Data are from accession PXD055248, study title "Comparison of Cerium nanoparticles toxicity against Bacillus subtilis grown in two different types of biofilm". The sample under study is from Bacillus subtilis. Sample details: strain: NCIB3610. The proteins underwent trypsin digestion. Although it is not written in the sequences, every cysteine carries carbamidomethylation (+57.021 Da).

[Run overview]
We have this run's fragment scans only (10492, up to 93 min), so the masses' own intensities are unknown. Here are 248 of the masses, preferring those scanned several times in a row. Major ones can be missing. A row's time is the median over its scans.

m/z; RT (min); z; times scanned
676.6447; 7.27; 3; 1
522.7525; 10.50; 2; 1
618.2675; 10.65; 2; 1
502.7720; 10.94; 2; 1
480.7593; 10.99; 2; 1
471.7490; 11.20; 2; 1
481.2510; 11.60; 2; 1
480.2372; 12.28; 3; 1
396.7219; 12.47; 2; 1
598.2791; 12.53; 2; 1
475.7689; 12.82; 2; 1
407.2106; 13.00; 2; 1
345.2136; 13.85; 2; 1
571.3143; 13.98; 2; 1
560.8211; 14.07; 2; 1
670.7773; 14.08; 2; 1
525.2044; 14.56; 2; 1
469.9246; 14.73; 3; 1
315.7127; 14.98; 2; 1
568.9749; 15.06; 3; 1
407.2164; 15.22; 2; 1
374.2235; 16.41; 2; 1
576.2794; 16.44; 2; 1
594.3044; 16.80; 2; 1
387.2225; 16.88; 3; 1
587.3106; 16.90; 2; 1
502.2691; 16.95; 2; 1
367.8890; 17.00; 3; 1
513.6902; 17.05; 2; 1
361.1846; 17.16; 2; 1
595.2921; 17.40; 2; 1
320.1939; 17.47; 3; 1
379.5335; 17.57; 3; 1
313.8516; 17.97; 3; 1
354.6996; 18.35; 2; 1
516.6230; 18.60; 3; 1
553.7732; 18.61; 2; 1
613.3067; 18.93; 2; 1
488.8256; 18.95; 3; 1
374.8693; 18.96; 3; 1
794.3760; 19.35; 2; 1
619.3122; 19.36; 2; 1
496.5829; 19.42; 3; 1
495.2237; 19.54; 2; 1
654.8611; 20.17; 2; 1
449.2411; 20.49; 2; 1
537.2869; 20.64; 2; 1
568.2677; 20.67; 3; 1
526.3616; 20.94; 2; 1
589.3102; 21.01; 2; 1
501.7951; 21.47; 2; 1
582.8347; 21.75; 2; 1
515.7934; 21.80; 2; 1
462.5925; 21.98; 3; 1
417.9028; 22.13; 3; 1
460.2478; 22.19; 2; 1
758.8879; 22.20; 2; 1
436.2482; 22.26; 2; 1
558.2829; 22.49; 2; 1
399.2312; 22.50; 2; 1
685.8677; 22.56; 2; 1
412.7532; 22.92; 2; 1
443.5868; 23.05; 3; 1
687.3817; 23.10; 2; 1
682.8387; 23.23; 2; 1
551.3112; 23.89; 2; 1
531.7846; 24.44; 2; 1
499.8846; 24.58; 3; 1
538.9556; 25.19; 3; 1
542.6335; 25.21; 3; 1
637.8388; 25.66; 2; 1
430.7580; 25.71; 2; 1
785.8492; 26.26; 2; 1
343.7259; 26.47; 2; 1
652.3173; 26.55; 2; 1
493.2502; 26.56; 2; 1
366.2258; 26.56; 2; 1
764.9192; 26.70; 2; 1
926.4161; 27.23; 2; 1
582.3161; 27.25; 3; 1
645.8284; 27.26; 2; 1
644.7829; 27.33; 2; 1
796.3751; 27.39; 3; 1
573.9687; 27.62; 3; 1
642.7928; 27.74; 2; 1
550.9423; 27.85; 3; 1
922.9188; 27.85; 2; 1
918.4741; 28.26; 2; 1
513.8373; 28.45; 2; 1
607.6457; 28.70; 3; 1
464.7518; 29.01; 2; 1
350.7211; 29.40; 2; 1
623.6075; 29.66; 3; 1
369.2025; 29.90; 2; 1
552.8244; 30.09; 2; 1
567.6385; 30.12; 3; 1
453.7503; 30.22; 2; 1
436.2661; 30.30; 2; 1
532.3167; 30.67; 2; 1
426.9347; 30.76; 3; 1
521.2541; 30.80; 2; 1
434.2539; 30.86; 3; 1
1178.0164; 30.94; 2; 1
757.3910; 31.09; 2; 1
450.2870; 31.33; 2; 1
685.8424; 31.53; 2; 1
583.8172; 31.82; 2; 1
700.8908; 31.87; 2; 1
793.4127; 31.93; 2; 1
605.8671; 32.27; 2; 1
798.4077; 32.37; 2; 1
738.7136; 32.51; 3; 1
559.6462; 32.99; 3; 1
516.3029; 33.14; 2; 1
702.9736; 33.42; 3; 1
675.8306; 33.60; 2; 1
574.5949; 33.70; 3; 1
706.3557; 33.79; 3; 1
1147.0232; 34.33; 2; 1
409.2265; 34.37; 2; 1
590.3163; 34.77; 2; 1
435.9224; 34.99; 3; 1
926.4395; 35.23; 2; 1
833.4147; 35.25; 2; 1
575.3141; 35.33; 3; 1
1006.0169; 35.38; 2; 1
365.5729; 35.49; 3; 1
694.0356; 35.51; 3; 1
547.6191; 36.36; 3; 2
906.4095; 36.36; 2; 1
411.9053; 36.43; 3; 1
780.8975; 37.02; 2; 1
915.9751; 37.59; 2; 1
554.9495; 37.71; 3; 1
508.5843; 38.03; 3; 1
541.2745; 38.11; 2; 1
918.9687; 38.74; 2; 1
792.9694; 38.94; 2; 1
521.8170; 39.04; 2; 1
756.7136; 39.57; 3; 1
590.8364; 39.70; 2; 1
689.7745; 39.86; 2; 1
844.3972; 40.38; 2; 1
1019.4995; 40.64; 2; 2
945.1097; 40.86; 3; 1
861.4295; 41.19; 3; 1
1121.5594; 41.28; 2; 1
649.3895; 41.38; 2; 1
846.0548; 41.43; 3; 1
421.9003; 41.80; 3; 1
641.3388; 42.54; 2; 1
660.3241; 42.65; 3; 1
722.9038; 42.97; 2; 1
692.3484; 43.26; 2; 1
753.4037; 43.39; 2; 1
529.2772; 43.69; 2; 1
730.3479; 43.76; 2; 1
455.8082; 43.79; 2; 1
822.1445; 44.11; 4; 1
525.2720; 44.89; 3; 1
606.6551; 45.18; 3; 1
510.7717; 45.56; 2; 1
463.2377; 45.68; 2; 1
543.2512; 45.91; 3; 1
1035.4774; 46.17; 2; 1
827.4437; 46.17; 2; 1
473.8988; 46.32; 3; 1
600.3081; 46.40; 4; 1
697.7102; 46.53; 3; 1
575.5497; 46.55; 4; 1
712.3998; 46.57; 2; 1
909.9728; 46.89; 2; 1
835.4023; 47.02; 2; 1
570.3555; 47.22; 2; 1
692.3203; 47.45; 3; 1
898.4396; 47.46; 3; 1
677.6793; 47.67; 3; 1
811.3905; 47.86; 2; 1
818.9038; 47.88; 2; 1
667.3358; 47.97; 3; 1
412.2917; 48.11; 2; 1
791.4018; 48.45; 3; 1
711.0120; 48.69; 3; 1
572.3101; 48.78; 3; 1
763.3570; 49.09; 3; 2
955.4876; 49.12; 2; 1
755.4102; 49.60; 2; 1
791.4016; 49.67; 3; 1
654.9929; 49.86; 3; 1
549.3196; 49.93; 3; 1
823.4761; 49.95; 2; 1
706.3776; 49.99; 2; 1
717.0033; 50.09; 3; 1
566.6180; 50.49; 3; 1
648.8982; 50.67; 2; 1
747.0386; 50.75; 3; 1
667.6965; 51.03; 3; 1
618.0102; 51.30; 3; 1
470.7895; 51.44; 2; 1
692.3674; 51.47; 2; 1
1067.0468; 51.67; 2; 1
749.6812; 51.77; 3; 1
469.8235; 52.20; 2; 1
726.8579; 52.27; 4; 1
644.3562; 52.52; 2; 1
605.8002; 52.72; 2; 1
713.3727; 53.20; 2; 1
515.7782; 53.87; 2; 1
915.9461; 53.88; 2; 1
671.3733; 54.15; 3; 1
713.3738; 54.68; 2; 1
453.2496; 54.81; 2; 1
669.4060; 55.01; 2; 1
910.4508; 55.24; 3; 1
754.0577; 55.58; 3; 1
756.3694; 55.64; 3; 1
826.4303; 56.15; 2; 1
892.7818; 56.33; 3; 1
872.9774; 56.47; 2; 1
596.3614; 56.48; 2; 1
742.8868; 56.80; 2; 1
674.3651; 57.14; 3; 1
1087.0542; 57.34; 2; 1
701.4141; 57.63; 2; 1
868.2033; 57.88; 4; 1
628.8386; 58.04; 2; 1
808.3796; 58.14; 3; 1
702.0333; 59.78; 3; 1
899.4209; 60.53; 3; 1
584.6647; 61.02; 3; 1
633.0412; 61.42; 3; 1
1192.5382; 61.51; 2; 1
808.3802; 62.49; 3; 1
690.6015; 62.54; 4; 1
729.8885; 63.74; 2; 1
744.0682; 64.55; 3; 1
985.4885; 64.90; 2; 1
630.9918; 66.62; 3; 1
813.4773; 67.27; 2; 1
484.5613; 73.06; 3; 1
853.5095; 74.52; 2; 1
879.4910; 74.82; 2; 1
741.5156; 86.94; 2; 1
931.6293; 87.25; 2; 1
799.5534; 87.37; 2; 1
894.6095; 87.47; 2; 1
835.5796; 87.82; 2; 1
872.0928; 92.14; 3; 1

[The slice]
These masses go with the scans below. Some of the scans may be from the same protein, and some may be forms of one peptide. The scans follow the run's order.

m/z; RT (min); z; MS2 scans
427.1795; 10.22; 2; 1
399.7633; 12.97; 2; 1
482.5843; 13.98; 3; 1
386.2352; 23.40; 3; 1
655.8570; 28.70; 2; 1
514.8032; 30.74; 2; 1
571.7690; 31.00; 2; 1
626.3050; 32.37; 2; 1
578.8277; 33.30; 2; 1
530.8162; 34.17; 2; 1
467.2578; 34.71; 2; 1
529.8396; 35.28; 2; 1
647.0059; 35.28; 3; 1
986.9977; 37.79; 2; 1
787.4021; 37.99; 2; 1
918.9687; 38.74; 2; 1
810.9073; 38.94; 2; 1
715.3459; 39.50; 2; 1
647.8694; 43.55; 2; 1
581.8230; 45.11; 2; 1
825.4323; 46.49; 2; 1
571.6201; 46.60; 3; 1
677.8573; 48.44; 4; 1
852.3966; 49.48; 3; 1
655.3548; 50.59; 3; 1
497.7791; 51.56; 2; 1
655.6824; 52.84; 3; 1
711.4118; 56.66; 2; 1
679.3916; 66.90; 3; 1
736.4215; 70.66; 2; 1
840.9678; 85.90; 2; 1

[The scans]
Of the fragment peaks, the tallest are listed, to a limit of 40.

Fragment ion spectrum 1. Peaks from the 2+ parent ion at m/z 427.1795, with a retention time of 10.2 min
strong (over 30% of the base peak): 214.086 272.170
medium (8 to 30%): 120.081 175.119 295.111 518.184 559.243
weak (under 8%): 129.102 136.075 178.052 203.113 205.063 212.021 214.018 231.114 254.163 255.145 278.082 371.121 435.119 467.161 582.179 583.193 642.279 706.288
Explained peaks:
175.119	y1 +R
272.170	y2 +P
559.243	y5 +GDD
706.288	y6 +M(ox)
295.111	b2 +FM(ox)
467.161	b4 +GD
582.179	b5 +D
254.163	y2-H2O
255.145	y2-NH3
642.279	y6-CH4SO
231.114	b2-CH4SO
518.184	b5-CH4SO
205.063	int. M(ox)G
435.119	int. M(ox)GDD
120.081	imm F
Interpretation: FM(ox)GDDPR
Reliability: secure

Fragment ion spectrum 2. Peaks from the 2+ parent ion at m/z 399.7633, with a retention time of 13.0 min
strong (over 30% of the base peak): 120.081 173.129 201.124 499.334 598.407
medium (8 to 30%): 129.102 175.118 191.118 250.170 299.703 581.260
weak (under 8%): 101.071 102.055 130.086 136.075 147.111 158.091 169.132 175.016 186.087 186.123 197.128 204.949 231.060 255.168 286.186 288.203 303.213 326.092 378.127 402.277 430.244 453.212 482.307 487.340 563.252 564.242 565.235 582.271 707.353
Explained peaks:
175.118	y1 +R
303.213	y2 +K
402.277	y3 +V
499.334	y4 +P
250.170	y4++
598.407	y5 +V
299.703	y5++
201.124	b2 +SI
158.091	y1-NH3
286.186	y2-NH3
482.307	y4-NH3
173.129	a2
169.132	int. VP-CO
197.128	int. VP
Interpretation: SIVPVKR
Reliability: secure

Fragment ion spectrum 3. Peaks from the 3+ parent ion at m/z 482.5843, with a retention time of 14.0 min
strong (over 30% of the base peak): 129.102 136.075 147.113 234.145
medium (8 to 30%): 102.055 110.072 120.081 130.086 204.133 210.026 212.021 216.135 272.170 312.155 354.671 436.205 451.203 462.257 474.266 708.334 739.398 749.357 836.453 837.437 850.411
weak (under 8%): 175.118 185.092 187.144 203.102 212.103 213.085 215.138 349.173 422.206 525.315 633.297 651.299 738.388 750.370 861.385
Explained peaks:
147.113	y1 +K
234.145	y2 +S
349.173	y3 +D
462.257	y4 +L
708.334	b6
354.671	b6++
436.205	b7++ +Y
129.102	y1-H2O
130.086	y1-NH3
216.135	y2-H2O
110.072	imm H
136.075	imm Y
Interpretation: KVNDNHYILDSK
Reliability: secure

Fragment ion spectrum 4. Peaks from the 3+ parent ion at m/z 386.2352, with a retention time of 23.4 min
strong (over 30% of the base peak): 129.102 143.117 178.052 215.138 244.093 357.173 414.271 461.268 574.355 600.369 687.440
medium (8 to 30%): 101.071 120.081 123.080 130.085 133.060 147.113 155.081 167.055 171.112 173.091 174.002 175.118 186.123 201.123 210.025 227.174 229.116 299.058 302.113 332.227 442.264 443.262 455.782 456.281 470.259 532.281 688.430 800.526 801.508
Explained peaks:
147.113	y1 +K
332.227	y3 +GK
461.268	y4 +E
574.355	y5 +L
687.440	y6 +I
800.526	y7 +L
229.116	b2 +ID
357.173	b3 +Q
470.259	b4 +L
129.102	y1-H2O
130.085	y1-NH3
443.262	y4-H2O
455.782	y8-H2O++
456.281	y8-NH3++
201.123	a2
442.264	a4
101.071	imm Q
Interpretation: IDQLILEGKK
Reliability: secure

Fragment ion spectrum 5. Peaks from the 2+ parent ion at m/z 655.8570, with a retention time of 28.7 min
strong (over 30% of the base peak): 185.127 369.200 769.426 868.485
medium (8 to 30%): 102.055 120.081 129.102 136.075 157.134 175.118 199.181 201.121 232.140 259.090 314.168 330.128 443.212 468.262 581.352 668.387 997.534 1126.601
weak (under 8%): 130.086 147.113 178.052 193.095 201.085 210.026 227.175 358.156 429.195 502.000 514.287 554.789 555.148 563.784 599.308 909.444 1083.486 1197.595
Explained peaks:
175.118	y1 +R
232.140	y2 +G
369.200	y3 +H
468.262	y4 +V
581.352	y5 +L
668.387	y6 +S
769.426	y7 +T
868.485	y8 +V
997.534	y9 +E
1126.601	y10 +E
563.784	y10++
1197.595	y11 +A
599.308	y11++
185.127	b2 +LA
314.168	b3 +E
443.212	b4 +E
554.789	y10-H2O++
157.134	a2
201.085	int. AE
201.121	int. VT
259.090	int. EE
330.128	int. AEE
429.195	int. AEEV
102.055	imm E
Interpretation: LAEEVTSLVHGR
Reliability: secure

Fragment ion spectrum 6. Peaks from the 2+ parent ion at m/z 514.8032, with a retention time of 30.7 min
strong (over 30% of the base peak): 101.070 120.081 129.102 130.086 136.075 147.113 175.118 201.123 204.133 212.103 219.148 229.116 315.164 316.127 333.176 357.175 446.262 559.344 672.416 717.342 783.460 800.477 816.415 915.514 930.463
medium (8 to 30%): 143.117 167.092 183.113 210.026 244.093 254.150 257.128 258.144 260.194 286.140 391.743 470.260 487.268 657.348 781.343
Against scan 4, the neutral mass is about 128.09 Da lighter. Recurring here: that scan's b2, b3, b4 and y1. Shifted by that mass: scan 4's y3 to 204.133 (y2 here), y4 to 333.176 (y3 here), y5 to 446.262 (y4 here), y6 to 559.344 (y5 here).
Explained peaks:
147.113	y1 +K
204.133	y2 +G
333.176	y3 +E
446.262	y4 +L
559.344	y5 +I
672.416	y6 +L
800.477	y7 +Q
915.514	y8 +D
229.116	b2 +ID
357.175	b3 +Q
470.260	b4 +L
129.102	y1-H2O
130.086	y1-NH3
315.164	y3-H2O
783.460	y7-NH3
391.743	y7-H2O++
201.123	a2
244.093	int. DQ
101.070	imm Q
Interpretation: IDQLILEGK
Reliability: secure

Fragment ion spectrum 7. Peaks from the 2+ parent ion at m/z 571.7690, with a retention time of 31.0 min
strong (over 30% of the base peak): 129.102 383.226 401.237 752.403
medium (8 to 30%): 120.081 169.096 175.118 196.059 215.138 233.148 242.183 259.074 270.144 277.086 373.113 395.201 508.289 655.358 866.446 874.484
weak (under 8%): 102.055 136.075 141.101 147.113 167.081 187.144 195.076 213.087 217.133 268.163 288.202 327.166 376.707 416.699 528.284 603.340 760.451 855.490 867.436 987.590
Explained peaks:
175.118	y1 +R
395.201	y3 +GY
508.289	y4 +L
655.358	y5 +F
752.403	y6 +P
376.707	y6++
866.446	y7 +N
277.086	b2 +EM(ox)
213.087	b2-CH4SO
259.074	b2-H2O
373.113	b3-H2O
102.055	a1
120.081	imm F
136.075	imm Y
Interpretation: EM(ox)NPFLGYR
Reliability: secure

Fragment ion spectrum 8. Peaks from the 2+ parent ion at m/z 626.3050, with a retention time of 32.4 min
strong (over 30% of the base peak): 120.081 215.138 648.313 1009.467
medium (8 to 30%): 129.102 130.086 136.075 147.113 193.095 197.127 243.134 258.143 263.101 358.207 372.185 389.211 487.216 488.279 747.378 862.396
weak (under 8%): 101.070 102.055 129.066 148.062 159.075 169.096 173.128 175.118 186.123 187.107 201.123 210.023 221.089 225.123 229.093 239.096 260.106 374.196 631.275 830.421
Explained peaks:
147.113	y1 +K
389.211	y3 +NQ
488.279	y4 +V
648.313	y5 +C
747.378	y6 +V
374.196	y6++
862.396	y7 +D
1009.467	y8 +F
243.134	b2 +EI
129.102	y1-H2O
130.086	y1-NH3
258.143	y2-NH3
631.275	y5-NH3
225.123	b2-H2O
372.185	b3-H2O
487.216	b4-H2O
102.055	a1
215.138	a2
260.106	int. VC
263.101	int. FD
101.070	imm Q
120.081	imm F
Interpretation: EIFDVCVNQK
Reliability: secure

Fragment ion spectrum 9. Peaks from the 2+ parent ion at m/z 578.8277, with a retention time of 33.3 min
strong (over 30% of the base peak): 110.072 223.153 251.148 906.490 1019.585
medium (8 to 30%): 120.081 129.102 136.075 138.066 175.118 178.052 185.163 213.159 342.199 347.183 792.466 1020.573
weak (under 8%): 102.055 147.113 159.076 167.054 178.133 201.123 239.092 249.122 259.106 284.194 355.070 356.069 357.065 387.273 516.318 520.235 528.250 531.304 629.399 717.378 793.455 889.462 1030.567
Explained peaks:
175.118	y1 +R
387.273	y3 +IV
516.318	y4 +E
629.399	y5 +L
792.466	y6 +Y
906.490	y7 +N
1019.585	y8 +I
251.148	b2 +HI
528.250	b4 +NY
889.462	y7-NH3
347.183	b3-H2O
223.153	a2
185.163	int. IV-CO
213.159	int. IV
342.199	int. EIV
520.235	int. NYLE
102.055	imm E
110.072	imm H
136.075	imm Y
Interpretation: HINYLEIVR
Reliability: secure

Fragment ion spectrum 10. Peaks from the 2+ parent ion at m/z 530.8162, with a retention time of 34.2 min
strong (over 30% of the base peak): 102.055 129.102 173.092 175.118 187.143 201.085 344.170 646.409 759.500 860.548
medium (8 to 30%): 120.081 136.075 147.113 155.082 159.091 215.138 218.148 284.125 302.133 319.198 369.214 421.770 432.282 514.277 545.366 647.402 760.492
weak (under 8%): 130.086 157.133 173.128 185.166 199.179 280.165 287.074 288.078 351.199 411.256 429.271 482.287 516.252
Explained peaks:
147.113	y1 +K
218.148	y2 +A
319.198	y3 +T
432.282	y4 +L
545.366	y5 +L
646.409	y6 +T
759.500	y7 +I
860.548	y8 +T
201.085	b2 +AE
302.133	b3 +T
129.102	y1-H2O
130.086	y1-NH3
421.770	y8-H2O++
284.125	b3-H2O
173.092	a2
187.143	int. TI-CO
215.138	int. TI
429.271	int. TITL
102.055	imm E
Interpretation: AETITLLTAK
Reliability: secure

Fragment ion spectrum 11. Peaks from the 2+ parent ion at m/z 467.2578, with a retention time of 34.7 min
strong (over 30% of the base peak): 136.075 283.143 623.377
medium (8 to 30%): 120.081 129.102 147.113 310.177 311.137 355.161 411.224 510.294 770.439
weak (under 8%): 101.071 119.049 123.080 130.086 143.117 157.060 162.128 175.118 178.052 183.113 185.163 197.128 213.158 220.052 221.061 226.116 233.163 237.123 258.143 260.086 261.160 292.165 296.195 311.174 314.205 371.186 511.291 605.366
Explained peaks:
147.113	y1 +K
310.177	y2 +Y
411.224	y3 +T
510.294	y4 +V
623.377	y5 +L
770.439	y6 +F
311.137	b2 +YF
129.102	y1-H2O
130.086	y1-NH3
292.165	y2-H2O
605.366	y5-H2O
283.143	a2
185.163	int. LV-CO
213.158	int. LV
233.163	int. FL-CO
261.160	int. FL
296.195	int. LVT-H2O
314.205	int. LVT
120.081	imm F
136.075	imm Y
Interpretation: YFLVTYK
Reliability: secure

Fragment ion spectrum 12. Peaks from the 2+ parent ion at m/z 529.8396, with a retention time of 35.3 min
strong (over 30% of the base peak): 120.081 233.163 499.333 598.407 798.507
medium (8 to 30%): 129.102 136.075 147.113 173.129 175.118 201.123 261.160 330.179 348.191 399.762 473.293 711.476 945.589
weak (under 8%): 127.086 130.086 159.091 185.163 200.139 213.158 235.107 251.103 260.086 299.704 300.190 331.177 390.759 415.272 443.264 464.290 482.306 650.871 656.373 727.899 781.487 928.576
Relative to scan 2, the neutral mass is about 260.15 Da heavier. Shared peaks include scan 2's y1, y4, y5 and y5++.
Explained peaks:
175.118	y1 +R
499.333	y4 +PVK
598.407	y5 +V
299.704	y5++
711.476	y6 +I
798.507	y7 +S
399.762	y7++
945.589	y8 +F
473.293	y8++
261.160	b2 +LF
348.191	b3 +S
482.306	y4-NH3
781.487	y7-NH3
390.759	y7-H2O++
928.576	y8-NH3
464.290	y8-H2O++
330.179	b3-H2O
443.264	b4-H2O
233.163	a2
173.129	int. SI-CO
185.163	int. IV-CO
201.123	int. SI
213.158	int. IV
235.107	int. FS
300.190	int. SIV
120.081	imm F
Interpretation: LFSIVPVKR
Reliability: secure

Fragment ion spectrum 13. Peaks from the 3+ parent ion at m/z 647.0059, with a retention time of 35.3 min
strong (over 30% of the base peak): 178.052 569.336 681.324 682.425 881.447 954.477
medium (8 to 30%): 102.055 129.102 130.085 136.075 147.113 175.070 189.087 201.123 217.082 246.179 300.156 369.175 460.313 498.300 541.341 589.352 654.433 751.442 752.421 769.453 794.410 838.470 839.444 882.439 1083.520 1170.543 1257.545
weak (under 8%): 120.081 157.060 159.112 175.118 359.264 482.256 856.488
Explained peaks:
147.113	y1 +K
246.179	y2 +V
359.264	y3 +I
460.313	y4 +T
589.352	y5 +E
752.421	y6 +Y
839.444	y7 +S
954.477	y8 +D
1083.520	y9 +E
1170.543	y10 +S
498.300	b4
569.336	b5 +A
682.425	b6 +I
769.453	b7 +S
856.488	b8 +S
129.102	y1-H2O
130.085	y1-NH3
751.442	b7-H2O
838.470	b8-H2O
541.341	a5
157.060	int. SS-H2O
175.070	int. SS
189.087	int. SE-CO
201.123	int. IS
217.082	int. SE
102.055	imm E
136.075	imm Y
Interpretation: REIVAISSEDSYETIVK
Reliability: secure

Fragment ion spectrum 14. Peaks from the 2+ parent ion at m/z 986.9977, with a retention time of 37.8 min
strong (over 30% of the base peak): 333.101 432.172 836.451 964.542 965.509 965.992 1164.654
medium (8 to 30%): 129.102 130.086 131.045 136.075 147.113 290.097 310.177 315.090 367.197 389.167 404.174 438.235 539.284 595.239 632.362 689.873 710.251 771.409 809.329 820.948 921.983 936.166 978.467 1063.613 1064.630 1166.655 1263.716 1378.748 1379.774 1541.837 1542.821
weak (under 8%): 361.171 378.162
Explained peaks: no ion series assigned
Interpretation: no peptide assigned

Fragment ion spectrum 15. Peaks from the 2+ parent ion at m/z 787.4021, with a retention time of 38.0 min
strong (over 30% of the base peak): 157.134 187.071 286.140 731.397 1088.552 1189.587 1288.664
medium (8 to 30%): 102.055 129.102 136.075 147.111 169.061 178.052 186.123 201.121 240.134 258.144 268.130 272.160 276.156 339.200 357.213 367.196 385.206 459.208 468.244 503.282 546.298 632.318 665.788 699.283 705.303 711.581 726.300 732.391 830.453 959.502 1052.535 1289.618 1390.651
Explained peaks:
147.111	y1 +K
276.156	y2 +E
731.397	y7
1189.587	y11
1288.664	y12 +V
286.140	b3 +IDG
385.206	b4 +V
129.102	y1-H2O
268.130	b3-H2O
367.196	b4-H2O
201.121	a2
258.144	a3
357.213	a4
272.160	int. LSA
459.208	int. EEVT
102.055	imm E
Interpretation: IDGVEEVTSPLSAEK
Reliability: probable

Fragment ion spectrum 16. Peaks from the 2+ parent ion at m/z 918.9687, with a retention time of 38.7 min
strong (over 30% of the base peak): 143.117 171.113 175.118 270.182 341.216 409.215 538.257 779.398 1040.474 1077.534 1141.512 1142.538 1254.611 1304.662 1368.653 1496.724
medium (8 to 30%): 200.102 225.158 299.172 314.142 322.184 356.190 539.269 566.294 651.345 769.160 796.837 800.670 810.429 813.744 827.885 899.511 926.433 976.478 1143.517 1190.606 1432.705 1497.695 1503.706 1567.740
Explained peaks:
175.118	y1 +R
322.184	y2 +F
409.215	y3 +S
538.257	y4 +E
651.345	y5 +I
779.398	y6 +Q
926.433	y7 +M(ox)
1040.474	y8 +N
1141.512	y9 +T
1254.611	y10 +L
1368.653	y11 +N
1496.724	y12 +Q
1567.740	y13 +A
171.113	b2 +GI
270.182	b3 +V
341.216	b4 +A
976.478	y8-CH4SO
1190.606	y10-CH4SO
1432.705	y12-CH4SO
566.294	b6-NH3
1497.695	b14-H2O
143.117	a2
200.102	int. AQ
299.172	int. VAQ
314.142	int. AQN
356.190	int. QNL
Interpretation: GIVAQNLTNM(ox)QIESFR
Reliability: secure

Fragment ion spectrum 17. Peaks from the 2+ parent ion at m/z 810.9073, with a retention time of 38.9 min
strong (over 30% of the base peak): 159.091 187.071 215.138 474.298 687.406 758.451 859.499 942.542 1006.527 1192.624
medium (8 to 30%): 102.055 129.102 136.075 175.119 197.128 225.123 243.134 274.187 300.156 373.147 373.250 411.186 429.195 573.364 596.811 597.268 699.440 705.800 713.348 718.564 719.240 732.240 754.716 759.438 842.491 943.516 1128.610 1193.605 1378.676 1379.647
Explained peaks:
175.119	y1 +R
274.187	y2 +V
373.250	y3 +V
474.298	y4 +T
573.364	y5 +V
687.406	y6 +N
758.451	y7 +A
859.499	y8 +T
1006.527	y9 +M(ox)
1192.624	y10 +W
596.811	y10++
1378.676	y12 +GE
243.134	b2 +EL
300.156	b3 +G
429.195	b4 +E
1128.610	y10-CH4SO
225.123	b2-H2O
411.186	b4-H2O
597.268	b5-H2O
102.055	a1
215.138	a2
187.071	int. GE
373.147	int. GEW
159.091	imm W
Interpretation: ELGEWM(ox)TANVTVVR
Reliability: secure

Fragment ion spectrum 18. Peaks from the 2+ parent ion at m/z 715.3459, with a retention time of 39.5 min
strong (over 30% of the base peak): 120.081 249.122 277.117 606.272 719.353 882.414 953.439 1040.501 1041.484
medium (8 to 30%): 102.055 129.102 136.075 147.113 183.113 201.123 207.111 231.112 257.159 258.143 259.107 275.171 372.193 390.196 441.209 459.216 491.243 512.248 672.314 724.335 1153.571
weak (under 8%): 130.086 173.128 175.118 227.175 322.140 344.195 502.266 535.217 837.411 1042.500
Explained peaks:
147.113	y1 +K
275.171	y2 +Q
491.243	y4 +TD
606.272	y5 +D
719.353	y6 +I
882.414	y7 +Y
953.439	y8 +A
1153.571	y10 +LS
277.117	b2 +EF
390.196	b3 +L
1040.501	b9
129.102	y1-H2O
130.086	y1-NH3
257.159	y2-H2O
258.143	y2-NH3
259.107	b2-H2O
372.193	b3-H2O
459.216	b4-H2O
102.055	a1
249.122	a2
173.128	int. LS-CO
183.113	int. LS-H2O
201.123	int. LS
322.140	int. SAY
120.081	imm F
136.075	imm Y
Interpretation: EFLSAYIDTDQK
Reliability: secure

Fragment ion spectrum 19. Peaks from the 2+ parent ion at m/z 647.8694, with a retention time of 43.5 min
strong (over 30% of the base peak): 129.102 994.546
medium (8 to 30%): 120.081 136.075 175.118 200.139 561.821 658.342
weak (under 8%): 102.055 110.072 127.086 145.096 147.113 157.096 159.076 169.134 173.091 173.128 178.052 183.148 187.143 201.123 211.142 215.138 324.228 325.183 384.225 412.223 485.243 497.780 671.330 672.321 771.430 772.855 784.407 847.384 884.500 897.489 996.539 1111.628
Explained peaks:
175.118	y1 +R
485.243	y3 +FY
671.330	y4 +W
784.407	y5 +I
897.489	y6 +I
994.546	y7 +P
497.780	y7++
561.821	y8++ +K
173.091	b2 +TA
145.096	a2
183.148	int. PI-CO
200.139	int. AK
211.142	int. PI
324.228	int. PII
120.081	imm F
136.075	imm Y
Interpretation: TAKPIIWFYR
Reliability: secure

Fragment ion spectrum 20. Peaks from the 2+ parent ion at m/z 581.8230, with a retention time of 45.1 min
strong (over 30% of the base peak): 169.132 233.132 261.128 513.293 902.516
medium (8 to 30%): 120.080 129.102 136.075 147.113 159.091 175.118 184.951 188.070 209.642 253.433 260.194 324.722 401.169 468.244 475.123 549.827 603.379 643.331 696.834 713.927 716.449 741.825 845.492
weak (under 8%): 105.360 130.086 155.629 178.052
Explained peaks:
147.113	y1 +K
260.194	y2 +L
603.379	y5 +ETL
716.449	y6 +I
845.492	y7 +E
902.516	y8 +G
261.128	b2 +M(ox)L
129.102	y1-H2O
130.086	y1-NH3
233.132	a2
Interpretation: M(ox)LGEIETLLK
Reliability: secure

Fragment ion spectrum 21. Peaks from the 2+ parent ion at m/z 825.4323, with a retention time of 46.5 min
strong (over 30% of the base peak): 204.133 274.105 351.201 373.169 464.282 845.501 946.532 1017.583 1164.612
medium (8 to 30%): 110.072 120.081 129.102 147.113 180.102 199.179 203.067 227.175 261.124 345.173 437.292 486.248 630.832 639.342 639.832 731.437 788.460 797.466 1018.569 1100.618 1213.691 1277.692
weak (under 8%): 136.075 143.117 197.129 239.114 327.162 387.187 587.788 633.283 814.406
Explained peaks:
147.113	y1 +K
204.133	y2 +G
351.201	y3 +F
464.282	y4 +I
731.437	y7 +PGI
788.460	y8 +G
845.501	y9 +G
946.532	y10 +T
1017.583	y11 +A
1164.612	y12 +M(ox)
1277.692	y13 +I
639.342	y13++
203.067	b2 +SD
274.105	b3 +A
373.169	b4 +V
486.248	b5 +I
633.283	b6 +M(ox)
129.102	y1-H2O
1213.691	y13-CH4SO
630.832	y13-NH3++
345.173	a4
199.179	int. II-CO
227.175	int. II
261.124	int. IM(ox)
120.081	imm F
Interpretation: SDAVIM(ox)ATGGPGIIFGK
Reliability: secure

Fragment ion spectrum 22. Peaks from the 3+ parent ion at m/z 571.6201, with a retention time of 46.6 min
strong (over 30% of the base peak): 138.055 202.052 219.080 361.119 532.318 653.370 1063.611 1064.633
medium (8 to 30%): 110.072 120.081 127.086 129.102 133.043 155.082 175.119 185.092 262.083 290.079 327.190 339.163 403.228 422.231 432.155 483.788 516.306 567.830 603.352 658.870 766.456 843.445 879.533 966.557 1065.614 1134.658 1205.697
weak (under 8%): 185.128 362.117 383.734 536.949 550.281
Explained peaks:
175.119	y1 +R
403.228	y3 +LD
516.306	y4 +L
653.370	y5 +H
327.190	y5++
766.456	y6 +I
383.734	y6++
879.533	y7 +I
966.557	y8 +S
483.788	y8++
1063.611	y9 +P
532.318	y9++
1134.658	y10 +A
567.830	y10++
1205.697	y11 +A
603.352	y11++
219.080	b2 +AM(ox)
658.870	y12-H2O++
155.082	b2-CH4SO
550.281	precursor-CH4SO+++
185.092	int. PS
262.083	int. CE-CO
290.079	int. CE
432.155	int. CEAA
110.072	imm H
133.043	imm C(cam)
Interpretation: AM(ox)CEAAPSIIHLLDR
Reliability: secure

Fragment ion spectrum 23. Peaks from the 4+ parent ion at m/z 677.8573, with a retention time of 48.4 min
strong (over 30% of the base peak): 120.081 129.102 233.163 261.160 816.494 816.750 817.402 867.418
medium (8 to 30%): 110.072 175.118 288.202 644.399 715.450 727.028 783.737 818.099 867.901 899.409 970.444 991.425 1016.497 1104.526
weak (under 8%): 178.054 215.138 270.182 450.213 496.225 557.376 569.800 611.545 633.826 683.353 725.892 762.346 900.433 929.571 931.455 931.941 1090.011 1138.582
Explained peaks:
175.118	y1 +R
288.202	y2 +L
899.409	y7
450.213	y7++
970.444	y8 +A
867.418	y15++
931.455	y16++ +K
1016.497	y18++ +GL
727.028	y19+++ +F
783.737	y21+++ +GL
816.750	y22+++ +V
261.160	b2 +FI
233.163	a2
270.182	int. IVG
110.072	imm H
120.081	imm F
Interpretation: FIVGLFGLKPASEHELAHSEEELR
Reliability: probable

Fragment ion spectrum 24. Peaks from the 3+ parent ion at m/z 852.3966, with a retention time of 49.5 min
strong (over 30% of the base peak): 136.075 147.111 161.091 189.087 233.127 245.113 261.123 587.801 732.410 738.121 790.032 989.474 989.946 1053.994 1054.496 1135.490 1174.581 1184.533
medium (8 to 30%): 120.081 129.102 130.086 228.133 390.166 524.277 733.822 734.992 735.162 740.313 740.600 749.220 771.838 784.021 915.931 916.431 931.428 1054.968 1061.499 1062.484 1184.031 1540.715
Explained peaks:
147.111	y1 +K
1061.499	y9
1174.581	y10 +I
587.801	y10++
915.931	y14++
989.474	y15++ +F
1053.994	y16++ +E
1184.031	y18++ +PY
189.087	b2 +TS
129.102	y1-H2O
130.086	y1-NH3
161.091	a2
390.166	int. PYE
120.081	imm F
136.075	imm Y
916.431	y14++ 13C
1054.496	y16++ 13C
1184.533	y18++ 13C
Interpretation: TSPYEFYQFW(diox)INTDDRDVVK
Reliability: outside chance

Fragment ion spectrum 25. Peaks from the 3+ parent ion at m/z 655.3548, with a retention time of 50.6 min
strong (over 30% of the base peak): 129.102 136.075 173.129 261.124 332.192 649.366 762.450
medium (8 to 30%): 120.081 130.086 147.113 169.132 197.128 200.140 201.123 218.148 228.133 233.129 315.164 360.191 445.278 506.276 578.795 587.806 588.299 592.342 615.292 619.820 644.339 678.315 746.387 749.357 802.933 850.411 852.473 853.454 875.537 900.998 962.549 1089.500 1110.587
Explained peaks:
147.113	y1 +K
218.148	y2 +A
332.192	y3 +N
445.278	y4 +I
592.342	y5 +F
649.366	y6 +G
762.450	y7 +I
875.537	y8 +I
962.549	y9 +S
746.387	y14++
802.933	y15++ +L
852.473	y16++ +V
900.998	y17++ +P
261.124	b2 +YP
360.191	b3 +V
644.339	b6 +LNG
1089.500	b10
129.102	y1-H2O
130.086	y1-NH3
200.140	y2-H2O
201.123	y2-NH3
315.164	y3-NH3
233.129	a2
169.132	int. PV-CO
197.128	int. PV
228.133	int. LN
120.081	imm F
136.075	imm Y
Interpretation: YPVLNGDKDSIIGFINAK
Reliability: secure

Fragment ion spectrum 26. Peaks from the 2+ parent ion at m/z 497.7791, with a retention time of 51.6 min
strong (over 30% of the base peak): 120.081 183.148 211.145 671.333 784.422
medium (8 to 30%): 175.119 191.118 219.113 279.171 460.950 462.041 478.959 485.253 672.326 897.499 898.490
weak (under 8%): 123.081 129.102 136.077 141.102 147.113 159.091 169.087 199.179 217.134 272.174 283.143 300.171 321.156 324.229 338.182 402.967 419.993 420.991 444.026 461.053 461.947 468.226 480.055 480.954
Against scan 19, the neutral mass is about 300.18 Da lighter. The peaks in common include that scan's y1, y3, y4, y5 and y6.
Explained peaks:
175.119	y1 +R
338.182	y2 +Y
485.253	y3 +F
671.333	y4 +W
784.422	y5 +I
897.499	y6 +I
211.145	b2 +PI
324.229	b3 +I
321.156	y2-NH3
468.226	y3-NH3
183.148	a2
300.171	int. IW
120.081	imm F
136.077	imm Y
159.091	imm W
Interpretation: PIIWFYR
Reliability: secure

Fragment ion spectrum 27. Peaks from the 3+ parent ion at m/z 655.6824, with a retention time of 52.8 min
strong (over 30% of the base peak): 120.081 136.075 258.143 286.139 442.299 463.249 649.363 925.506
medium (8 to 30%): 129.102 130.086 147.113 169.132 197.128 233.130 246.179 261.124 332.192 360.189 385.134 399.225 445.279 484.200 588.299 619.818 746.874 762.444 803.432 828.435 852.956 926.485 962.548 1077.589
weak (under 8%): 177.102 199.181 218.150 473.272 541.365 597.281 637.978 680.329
Against scan 25, the neutral mass is about 0.98 Da heavier. Shared peaks include scan 25's b3, y1, y2, y3, y4, y6, y7 and y9. Moved by the same mass, divided by the ion's charge: scan 25's y14++ to 746.874, y15++ to 803.432, y16++ to 852.956.
Explained peaks:
147.113	y1 +K
218.150	y2 +A
332.192	y3 +N
445.279	y4 +I
649.363	y6 +GF
762.444	y7 +I
962.548	y9 +SI
1077.589	y10 +D
746.874	y14++
803.432	y15++ +L
852.956	y16++ +V
261.124	b2 +YP
360.189	b3 +V
473.272	b4 +L
588.299	b5 +N(deam)
129.102	y1-H2O
130.086	y1-NH3
233.130	a2
169.132	int. PV-CO
197.128	int. PV
286.139	int. LN(deam)G
597.281	int. PVLN(deam)GD
120.081	imm F
136.075	imm Y
Interpretation: YPVLN(deam)GDKDSIIGFINAK
Reliability: secure

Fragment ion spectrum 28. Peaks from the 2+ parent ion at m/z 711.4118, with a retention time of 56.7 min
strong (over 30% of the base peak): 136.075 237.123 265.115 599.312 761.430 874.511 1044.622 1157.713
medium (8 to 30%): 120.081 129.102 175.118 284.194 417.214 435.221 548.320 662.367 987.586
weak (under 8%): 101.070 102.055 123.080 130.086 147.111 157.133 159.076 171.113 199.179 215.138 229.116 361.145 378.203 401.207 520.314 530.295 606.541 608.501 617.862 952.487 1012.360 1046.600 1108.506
Explained peaks:
175.118	y1 +R
548.320	y4 +PLY
662.367	y5 +N
761.430	y6 +V
987.586	y8 +LI
1044.622	y9 +G
1157.713	y10 +I
265.115	b2 +TY
378.203	b3 +I
435.221	b4 +G
874.511	b8
417.214	b4-H2O
530.295	b5-H2O
237.123	a2
171.113	int. IG
136.075	imm Y
Interpretation: TYIGLIVNPLYR
Reliability: secure

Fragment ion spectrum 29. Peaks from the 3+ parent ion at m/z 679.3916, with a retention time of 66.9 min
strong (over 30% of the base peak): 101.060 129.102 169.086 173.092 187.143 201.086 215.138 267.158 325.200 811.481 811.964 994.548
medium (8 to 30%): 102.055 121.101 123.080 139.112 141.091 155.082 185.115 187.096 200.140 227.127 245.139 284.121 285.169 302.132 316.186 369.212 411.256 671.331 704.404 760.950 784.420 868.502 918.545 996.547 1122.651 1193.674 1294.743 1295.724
Relative to scan 19, the neutral mass is about 741.43 Da heavier. The peaks in common include that scan's y4, y5 and y7.
Explained peaks:
671.331	y4
784.420	y5 +I
994.548	y7 +PI
1122.651	y8 +K
1193.674	y9 +A
1294.743	y10 +T
704.404	y11++ +L
760.950	y12++ +L
811.481	y13++ +T
918.545	y15++ +TI
201.086	b2 +AE
302.132	b3 +T
284.121	b3-H2O
173.092	a2
316.186	int. TIT
102.055	imm E
Interpretation: AETITLLTAKPIIWFYR
Reliability: secure

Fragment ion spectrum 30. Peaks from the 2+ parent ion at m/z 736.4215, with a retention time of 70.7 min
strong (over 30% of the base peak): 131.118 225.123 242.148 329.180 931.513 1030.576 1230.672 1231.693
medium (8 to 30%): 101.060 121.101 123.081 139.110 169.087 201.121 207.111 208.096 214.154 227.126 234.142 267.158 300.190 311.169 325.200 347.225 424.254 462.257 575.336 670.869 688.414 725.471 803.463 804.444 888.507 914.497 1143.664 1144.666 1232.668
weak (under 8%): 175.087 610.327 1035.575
Explained peaks:
234.142	y2 +SK
347.225	y3 +L
462.257	y4 +D
575.336	y5 +L
688.414	y6 +L
803.463	y7 +D
931.513	y8 +Q
1030.576	y9 +V
1143.664	y10 +L
1230.672	y11 +S
242.148	b2 +LQ
329.180	b3 +S
914.497	y8-NH3
670.869	y12-H2O++
225.123	b2-NH3
311.169	b3-H2O
424.254	b4-H2O
214.154	a2
201.121	int. SL
300.190	int. SLV
Interpretation: LQSLVQDLLDLSK
Reliability: secure

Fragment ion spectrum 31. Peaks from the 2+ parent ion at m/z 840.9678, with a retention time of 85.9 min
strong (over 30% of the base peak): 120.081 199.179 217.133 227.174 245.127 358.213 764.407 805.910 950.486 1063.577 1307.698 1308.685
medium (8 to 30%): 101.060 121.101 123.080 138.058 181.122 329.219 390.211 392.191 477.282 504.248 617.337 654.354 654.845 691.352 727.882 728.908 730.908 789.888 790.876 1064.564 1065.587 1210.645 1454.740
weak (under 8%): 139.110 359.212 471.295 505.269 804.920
Explained peaks:
390.211	y4
504.248	y5 +N
617.337	y6 +L
764.407	y7 +F
950.486	y8 +W
1063.577	y9 +I
1210.645	y10 +F
1307.698	y11 +P
654.354	y11++
1454.740	y12 +F
727.882	y12++
227.174	b2 +IL
471.295	b4 +FP
199.179	a2
217.133	int. FP-CO
245.127	int. FP
358.213	int. LFP
120.081	imm F
Interpretation: ILFPFIWFLNGSAR
Reliability: secure

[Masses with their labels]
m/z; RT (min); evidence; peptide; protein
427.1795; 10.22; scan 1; FM(ox)GDDPR; sdhA
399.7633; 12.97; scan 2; SIVPVKR; sdhA
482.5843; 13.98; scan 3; KVNDNHYILDSK; yrkA
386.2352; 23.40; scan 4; IDQLILEGKK; yrkA
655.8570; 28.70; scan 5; LAEEVTSLVHGR; tyrS1
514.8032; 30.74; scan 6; IDQLILEGK; yrkA
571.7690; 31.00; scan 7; EM(ox)NPFLGYR; ptsI
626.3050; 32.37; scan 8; EIFDVCVNQK; sdhA
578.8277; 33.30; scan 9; HINYLEIVR; yrkA
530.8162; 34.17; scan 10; AETITLLTAK; yrkA
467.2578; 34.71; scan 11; YFLVTYK; tyrS1
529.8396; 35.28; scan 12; LFSIVPVKR; sdhA
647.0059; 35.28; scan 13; REIVAISSEDSYETIVK; yrkA
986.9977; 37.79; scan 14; unknown; -
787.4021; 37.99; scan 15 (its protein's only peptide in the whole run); IDGVEEVTSPLSAEK; ydgH (rests on one peptide)
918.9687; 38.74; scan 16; GIVAQNLTNM(ox)QIESFR; sdhA
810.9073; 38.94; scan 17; ELGEWM(ox)TANVTVVR; sdhA
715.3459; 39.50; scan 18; EFLSAYIDTDQK; yrkA
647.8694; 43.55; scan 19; TAKPIIWFYR; yrkA
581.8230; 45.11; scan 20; M(ox)LGEIETLLK; phoR
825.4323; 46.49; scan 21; SDAVIM(ox)ATGGPGIIFGK; sdhA
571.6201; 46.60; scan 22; AM(ox)CEAAPSIIHLLDR; sdhA
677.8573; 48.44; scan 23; FIVGLFGLKPASEHELAHSEEELR; yrkA
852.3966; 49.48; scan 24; TSPYEFYQFW(diox)INTDDRDVVK (only a guess); tyrS1, if the peptide is right
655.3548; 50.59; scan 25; YPVLNGDKDSIIGFINAK; yrkA
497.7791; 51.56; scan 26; PIIWFYR; yrkA (or a close relative)
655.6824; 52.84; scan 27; YPVLN(deam)GDKDSIIGFINAK; yrkA
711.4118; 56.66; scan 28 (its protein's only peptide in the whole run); TYIGLIVNPLYR; yfmK (rests on one peptide)
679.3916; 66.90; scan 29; AETITLLTAKPIIWFYR; yrkA
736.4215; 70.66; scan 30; LQSLVQDLLDLSK; phoR
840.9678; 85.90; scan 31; ILFPFIWFLNGSAR; yrkA

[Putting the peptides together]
- Scans 1, 2, 8, 12, 16, 17, 21 and 22: 8 peptides of Succinate dehydrogenase flavoprotein subunit (sdhA, P08065). These scans cover residues 31-39, 84-98, 173-205, 291-300, 335-341 and 454-467 of its 586 residues.
- Scans 3, 4, 6, 9, 10, 13, 18, 19, 23, 25, 26, 27, 29 and 31: 13 peptides of UPF0053 protein YrkA (yrkA, P54428). These scans cover residues 34-43, 131-185, 224-240, 250-279, 357-368 and 423-431 of its 434 residues. 1 of the peptides could also come from a close relative.
- Scans 5 and 11: 2 peptides of Tyrosine--tRNA ligase 1 (tyrS1, P22326). These scans cover residues 300-311 and 416-422 of its 422 residues. Scan 24 may belong here too.
- Scans 20 and 30: 2 peptides of Alkaline phosphatase synthesis sensor protein PhoR (phoR, P23545). These scans cover residues 401-413 and 431-440 of its 579 residues.